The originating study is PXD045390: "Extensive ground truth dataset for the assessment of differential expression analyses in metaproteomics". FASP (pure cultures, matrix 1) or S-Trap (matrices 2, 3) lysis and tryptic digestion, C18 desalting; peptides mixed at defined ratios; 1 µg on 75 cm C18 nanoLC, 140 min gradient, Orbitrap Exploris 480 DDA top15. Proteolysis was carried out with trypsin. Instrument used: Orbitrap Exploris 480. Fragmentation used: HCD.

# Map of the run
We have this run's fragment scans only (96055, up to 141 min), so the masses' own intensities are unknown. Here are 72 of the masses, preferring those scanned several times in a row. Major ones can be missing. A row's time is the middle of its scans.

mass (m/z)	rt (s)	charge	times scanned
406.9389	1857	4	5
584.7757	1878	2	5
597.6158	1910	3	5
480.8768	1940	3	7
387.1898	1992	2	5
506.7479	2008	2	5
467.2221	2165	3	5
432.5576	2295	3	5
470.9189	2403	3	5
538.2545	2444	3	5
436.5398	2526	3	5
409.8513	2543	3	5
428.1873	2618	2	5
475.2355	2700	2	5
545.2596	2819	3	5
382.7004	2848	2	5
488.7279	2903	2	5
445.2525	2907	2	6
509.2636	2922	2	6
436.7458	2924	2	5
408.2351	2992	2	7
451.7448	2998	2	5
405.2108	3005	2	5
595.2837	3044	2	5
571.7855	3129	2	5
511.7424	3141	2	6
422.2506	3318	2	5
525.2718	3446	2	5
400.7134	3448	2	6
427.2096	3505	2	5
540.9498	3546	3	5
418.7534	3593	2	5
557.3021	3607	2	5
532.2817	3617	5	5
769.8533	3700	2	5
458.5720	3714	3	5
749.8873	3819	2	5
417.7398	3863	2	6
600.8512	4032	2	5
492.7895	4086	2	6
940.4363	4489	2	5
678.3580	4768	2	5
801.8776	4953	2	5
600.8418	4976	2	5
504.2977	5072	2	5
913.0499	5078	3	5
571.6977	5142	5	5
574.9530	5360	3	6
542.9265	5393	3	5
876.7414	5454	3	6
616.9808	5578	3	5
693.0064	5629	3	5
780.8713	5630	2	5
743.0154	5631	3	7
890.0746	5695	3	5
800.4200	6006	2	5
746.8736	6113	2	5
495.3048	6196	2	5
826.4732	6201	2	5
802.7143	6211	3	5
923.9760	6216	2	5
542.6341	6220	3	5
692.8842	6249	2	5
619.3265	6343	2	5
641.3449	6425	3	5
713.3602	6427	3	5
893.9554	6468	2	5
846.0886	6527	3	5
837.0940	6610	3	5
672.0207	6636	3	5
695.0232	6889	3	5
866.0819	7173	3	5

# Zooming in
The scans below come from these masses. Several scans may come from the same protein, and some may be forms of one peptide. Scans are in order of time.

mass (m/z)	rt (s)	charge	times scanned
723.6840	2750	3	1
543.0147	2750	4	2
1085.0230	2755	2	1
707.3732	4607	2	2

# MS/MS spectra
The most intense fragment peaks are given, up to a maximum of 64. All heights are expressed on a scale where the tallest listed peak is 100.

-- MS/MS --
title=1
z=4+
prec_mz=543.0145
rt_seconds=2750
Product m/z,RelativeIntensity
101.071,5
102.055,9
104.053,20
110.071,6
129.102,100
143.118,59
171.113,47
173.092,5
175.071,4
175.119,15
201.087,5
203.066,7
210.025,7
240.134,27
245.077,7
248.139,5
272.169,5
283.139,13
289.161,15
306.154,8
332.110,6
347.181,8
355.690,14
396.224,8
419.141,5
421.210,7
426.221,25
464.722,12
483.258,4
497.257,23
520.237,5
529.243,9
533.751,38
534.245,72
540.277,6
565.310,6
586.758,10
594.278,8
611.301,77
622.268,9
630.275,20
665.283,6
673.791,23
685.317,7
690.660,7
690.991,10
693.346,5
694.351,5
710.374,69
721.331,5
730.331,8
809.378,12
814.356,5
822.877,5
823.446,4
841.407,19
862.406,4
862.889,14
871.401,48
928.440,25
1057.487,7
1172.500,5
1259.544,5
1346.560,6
Putative peptide: VAEKPGQLSSDESMVNAHNR 99%
From: Exopolysaccharide glucosyl ketal-pyruvate-transferase (pssM, Q9FCP2, Rhizobium leguminosarum)
Ions assigned:
- 175.119: y1
- 289.161: y2
- 426.221: y3
- 497.257: y4
- 611.301: y5
- 306.154: y5++
- 841.407: y7
- 421.210: y7++
- 928.440: y8
- 464.722: y8++
- 1057.487: y9
- 529.243: y9++
- 1172.500: y10
- 586.758: y10++
- 1259.544: y11
- 630.275: y11++
- 1346.560: y12
- 673.791: y12++
- 822.877: y15++
- 871.401: y16++
- 690.660: y19+++
- 171.113: b2
- 710.374: b7
- 355.690: b7++
- 730.331: b14++
- 594.278: y5-NH3
- 520.237: y9-H2O++
- 665.283: y12-NH3++
- 814.356: y15-NH3++
- 862.889: y16-NH3++
- 347.181: b7-NH3++
- 721.331: b14-H2O++
- 143.118: a2
- 173.092: int AE-CO
- 175.071: int SS
- 201.087: int AE
- 203.066: int SD
- 245.077: int DE
- 283.139: int PGQ
- 332.110: int SDE
- 396.224: int PGQL
- 419.141: int SSDE
- 483.258: int PGQLS
- 101.071: immonium Q
- 102.055: immonium E
- 104.053: immonium M
- 110.071: immonium H
- 690.991: y19+++ isotope

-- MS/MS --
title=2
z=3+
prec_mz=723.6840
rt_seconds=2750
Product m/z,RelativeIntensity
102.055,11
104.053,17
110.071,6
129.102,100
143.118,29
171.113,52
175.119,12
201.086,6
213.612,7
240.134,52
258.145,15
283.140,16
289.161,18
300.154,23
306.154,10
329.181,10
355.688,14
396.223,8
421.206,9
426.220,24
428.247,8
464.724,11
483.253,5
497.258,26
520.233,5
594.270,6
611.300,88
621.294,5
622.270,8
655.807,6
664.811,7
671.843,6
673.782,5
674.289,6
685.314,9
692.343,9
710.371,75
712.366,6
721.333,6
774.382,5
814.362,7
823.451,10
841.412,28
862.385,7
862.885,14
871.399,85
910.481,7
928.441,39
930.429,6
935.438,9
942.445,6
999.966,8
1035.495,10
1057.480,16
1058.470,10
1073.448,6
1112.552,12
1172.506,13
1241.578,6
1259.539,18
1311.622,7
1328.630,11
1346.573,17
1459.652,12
The same neutral mass as scan 1, at another charge and at about the same time. Shared peaks include scan 1's y8, y8++, y9, y10, y11, y12, y12++ and y16++.
Putative peptide: VAEKPGQLSSDESMVNAHNR 99%
From: Exopolysaccharide glucosyl ketal-pyruvate-transferase (pssM, Q9FCP2, Rhizobium leguminosarum)
Ions assigned:
- 175.119: y1
- 289.161: y2
- 426.220: y3
- 213.612: y3++
- 497.258: y4
- 611.300: y5
- 306.154: y5++
- 841.412: y7
- 421.206: y7++
- 928.441: y8
- 464.724: y8++
- 1057.480: y9
- 1172.506: y10
- 1259.539: y11
- 1346.573: y12
- 673.782: y12++
- 871.399: y16++
- 935.438: y17++
- 999.966: y18++
- 1035.495: y19++
- 171.113: b2
- 300.154: b3
- 428.247: b4
- 710.371: b7
- 355.688: b7++
- 823.451: b8
- 1112.552: b11
- 1241.578: b12
- 621.294: b12++
- 1328.630: b13
- 664.811: b13++
- 1459.652: b14
- 594.270: y5-NH3
- 520.233: y9-H2O++
- 814.362: y15-NH3++
- 862.385: y16-H2O++
- 862.885: y16-NH3++
- 1311.622: b13-NH3
- 655.807: b13-H2O++
- 721.333: b14-H2O++
- 143.118: a2
- 201.086: int AE
- 240.134: int EK-H2O
- 258.145: int EK
- 283.140: int PGQ
- 329.181: int AEK
- 396.223: int PGQL
- 483.253: int PGQLS
- 102.055: immonium E
- 104.053: immonium M
- 110.071: immonium H
- 674.289: y12++ isotope

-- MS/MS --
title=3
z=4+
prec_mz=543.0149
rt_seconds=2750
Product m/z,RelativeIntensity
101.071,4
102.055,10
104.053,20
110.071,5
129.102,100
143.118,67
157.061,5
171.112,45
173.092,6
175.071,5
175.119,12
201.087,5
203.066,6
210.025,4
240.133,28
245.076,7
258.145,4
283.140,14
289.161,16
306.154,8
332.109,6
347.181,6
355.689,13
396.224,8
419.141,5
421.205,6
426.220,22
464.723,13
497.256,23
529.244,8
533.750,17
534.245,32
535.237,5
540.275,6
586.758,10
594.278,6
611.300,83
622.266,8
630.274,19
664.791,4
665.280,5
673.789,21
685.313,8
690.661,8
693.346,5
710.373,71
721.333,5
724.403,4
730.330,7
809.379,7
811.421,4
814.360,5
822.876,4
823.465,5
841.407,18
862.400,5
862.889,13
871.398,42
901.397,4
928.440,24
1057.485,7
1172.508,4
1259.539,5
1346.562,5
The same neutral mass as scan 2, at another charge and at about the same time. The peaks in common include that scan's y8, y8++, y9, y10, y11, y12, y12++ and y16++.
Putative peptide: VAEKPGQLSSDESMVNAHNR 99%
From: Exopolysaccharide glucosyl ketal-pyruvate-transferase (pssM, Q9FCP2, Rhizobium leguminosarum)
Ions assigned:
- 175.119: y1
- 289.161: y2
- 426.220: y3
- 497.256: y4
- 611.300: y5
- 306.154: y5++
- 841.407: y7
- 421.205: y7++
- 928.440: y8
- 464.723: y8++
- 1057.485: y9
- 529.244: y9++
- 1172.508: y10
- 586.758: y10++
- 1259.539: y11
- 630.274: y11++
- 1346.562: y12
- 673.789: y12++
- 822.876: y15++
- 871.398: y16++
- 690.661: y19+++
- 171.112: b2
- 823.465: b8
- 594.278: y5-NH3
- 665.280: y12-NH3++
- 814.360: y15-NH3++
- 862.400: y16-H2O++
- 862.889: y16-NH3++
- 347.181: b7-NH3++
- 721.333: b14-H2O++
- 143.118: a2
- 157.061: int SS-H2O
- 173.092: int AE-CO
- 175.071: int SS
- 201.087: int AE
- 203.066: int SD
- 240.133: int EK-H2O
- 245.076: int DE
- 258.145: int EK
- 283.140: int PGQ
- 332.109: int SDE
- 396.224: int PGQL
- 419.141: int SSDE
- 101.071: immonium Q
- 102.055: immonium E
- 104.053: immonium M
- 110.071: immonium H

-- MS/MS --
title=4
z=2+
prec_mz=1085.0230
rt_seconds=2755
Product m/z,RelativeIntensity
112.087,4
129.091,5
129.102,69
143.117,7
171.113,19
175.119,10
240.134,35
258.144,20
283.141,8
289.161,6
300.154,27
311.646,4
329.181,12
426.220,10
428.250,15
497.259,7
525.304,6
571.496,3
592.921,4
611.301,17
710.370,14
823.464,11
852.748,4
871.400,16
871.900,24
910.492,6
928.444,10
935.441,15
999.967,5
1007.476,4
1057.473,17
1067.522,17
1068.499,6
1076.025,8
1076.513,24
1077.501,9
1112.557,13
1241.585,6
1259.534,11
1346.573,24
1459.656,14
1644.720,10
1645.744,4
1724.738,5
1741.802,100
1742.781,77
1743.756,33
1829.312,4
Same neutral mass as scan 3, at another charge and at about the same time. The peaks in common include scan 3's y3, y4, y5, y8, y9, y11, y12 and y16++.
Putative peptide: VAEKPGQLSSDESMVNAHNR 99%
From: Exopolysaccharide glucosyl ketal-pyruvate-transferase (pssM, Q9FCP2, Rhizobium leguminosarum)
Ions assigned:
- 175.119: y1
- 289.161: y2
- 426.220: y3
- 497.259: y4
- 611.301: y5
- 928.444: y8
- 1057.473: y9
- 1259.534: y11
- 1346.573: y12
- 1644.720: y15
- 1741.802: y16
- 871.400: y16++
- 935.441: y17++
- 999.967: y18++
- 171.113: b2
- 300.154: b3
- 428.250: b4
- 525.304: b5
- 710.370: b7
- 823.464: b8
- 910.492: b9
- 1112.557: b11
- 1241.585: b12
- 1459.656: b14
- 1724.738: y16-NH3
- 143.117: a2
- 1076.025: precursor-H2O++
- 1076.513: precursor-NH3++
- 240.134: int EK-H2O
- 258.144: int EK
- 283.141: int PGQ
- 329.181: int AEK
- 112.087: immonium R-NH3
- 871.900: y16++ isotope

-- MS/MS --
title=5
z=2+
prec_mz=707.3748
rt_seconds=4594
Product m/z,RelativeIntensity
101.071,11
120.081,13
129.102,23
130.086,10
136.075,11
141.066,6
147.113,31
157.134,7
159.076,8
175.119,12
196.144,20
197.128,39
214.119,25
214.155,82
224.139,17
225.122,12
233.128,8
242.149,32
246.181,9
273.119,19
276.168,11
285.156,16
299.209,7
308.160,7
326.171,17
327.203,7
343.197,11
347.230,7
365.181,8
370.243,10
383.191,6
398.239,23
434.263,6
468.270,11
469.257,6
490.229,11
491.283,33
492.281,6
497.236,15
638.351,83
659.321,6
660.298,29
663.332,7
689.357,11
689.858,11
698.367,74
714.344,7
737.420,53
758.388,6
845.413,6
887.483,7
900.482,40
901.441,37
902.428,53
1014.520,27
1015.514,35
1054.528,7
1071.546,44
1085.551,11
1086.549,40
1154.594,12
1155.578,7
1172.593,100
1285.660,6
Putative peptide: QLTGNYVFGSTVK 80% or QITGNYVFGSTVK 20%
These differ only by I and L, which have the same mass.
From: Exopolysaccharide glucosyl ketal-pyruvate-transferase (pssM, Q9FCP2, Rhizobium leguminosarum)
Ions assigned (top candidate):
- 147.113: y1
- 246.181: y2
- 347.230: y3
- 434.263: y4
- 491.283: y5
- 638.351: y6
- 737.420: y7
- 900.482: y8
- 1014.520: y9
- 1071.546: y10
- 1172.593: y11
- 242.149: b2
- 343.197: b3
- 129.102: y1-H2O
- 130.086: y1-NH3
- 1054.528: y10-NH3
- 1154.594: y11-H2O
- 1155.578: y11-NH3
- 224.139: b2-H2O
- 225.122: b2-NH3
- 326.171: b3-NH3
- 383.191: b4-NH3
- 497.236: b5-NH3
- 659.321: b6-H2O
- 660.298: b6-NH3
- 758.388: b7-H2O
- 101.071: a1
- 214.155: a2
- 698.367: precursor-H2O++
- 141.066: int TG-H2O
- 159.076: int TG
- 273.119: int TGN
- 120.081: immonium F
- 136.075: immonium Y

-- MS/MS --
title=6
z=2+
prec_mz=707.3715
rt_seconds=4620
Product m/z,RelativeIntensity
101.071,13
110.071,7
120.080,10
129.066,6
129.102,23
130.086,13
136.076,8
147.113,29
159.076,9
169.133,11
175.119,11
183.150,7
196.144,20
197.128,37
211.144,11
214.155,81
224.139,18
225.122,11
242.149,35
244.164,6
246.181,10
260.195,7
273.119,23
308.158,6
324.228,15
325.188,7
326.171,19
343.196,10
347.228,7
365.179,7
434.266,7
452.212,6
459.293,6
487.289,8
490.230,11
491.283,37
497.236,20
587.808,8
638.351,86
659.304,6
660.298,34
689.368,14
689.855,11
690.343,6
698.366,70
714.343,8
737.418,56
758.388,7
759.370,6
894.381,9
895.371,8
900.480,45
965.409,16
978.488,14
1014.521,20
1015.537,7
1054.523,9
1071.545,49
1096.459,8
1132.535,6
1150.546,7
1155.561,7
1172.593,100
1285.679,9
Putative peptide: QLTGNYVFGSTVK 80% or QITGNYVFGSTVK 20%
These differ only by I and L, which have the same mass.
From: Exopolysaccharide glucosyl ketal-pyruvate-transferase (pssM, Q9FCP2, Rhizobium leguminosarum)
Ions assigned (top candidate):
- 147.113: y1
- 246.181: y2
- 347.228: y3
- 491.283: y5
- 638.351: y6
- 737.418: y7
- 900.480: y8
- 1014.521: y9
- 1071.545: y10
- 1172.593: y11
- 1285.679: y12
- 242.149: b2
- 343.196: b3
- 129.102: y1-H2O
- 130.086: y1-NH3
- 1054.523: y10-NH3
- 1155.561: y11-NH3
- 224.139: b2-H2O
- 225.122: b2-NH3
- 325.188: b3-H2O
- 326.171: b3-NH3
- 497.236: b5-NH3
- 660.298: b6-NH3
- 758.388: b7-H2O
- 759.370: b7-NH3
- 1150.546: b11-H2O
- 101.071: a1
- 214.155: a2
- 698.366: precursor-H2O++
- 159.076: int TG
- 273.119: int TGN
- 120.080: immonium F
- 136.076: immonium Y

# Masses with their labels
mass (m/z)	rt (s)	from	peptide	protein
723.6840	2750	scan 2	VAEKPGQLSSDESMVNAHNR	pssM
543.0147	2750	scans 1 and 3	VAEKPGQLSSDESMVNAHNR	pssM
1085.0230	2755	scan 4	VAEKPGQLSSDESMVNAHNR	pssM
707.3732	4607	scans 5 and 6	QLTGNYVFGSTVK (I or L uncertain)	pssM

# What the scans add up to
- Scans 1, 2, 3, 4, 5 and 6: 2 peptides of Exopolysaccharide glucosyl ketal-pyruvate-transferase (pssM, Q9FCP2, Rhizobium leguminosarum). These scans cover residues 244-256 and 261-280 of its 300 residues.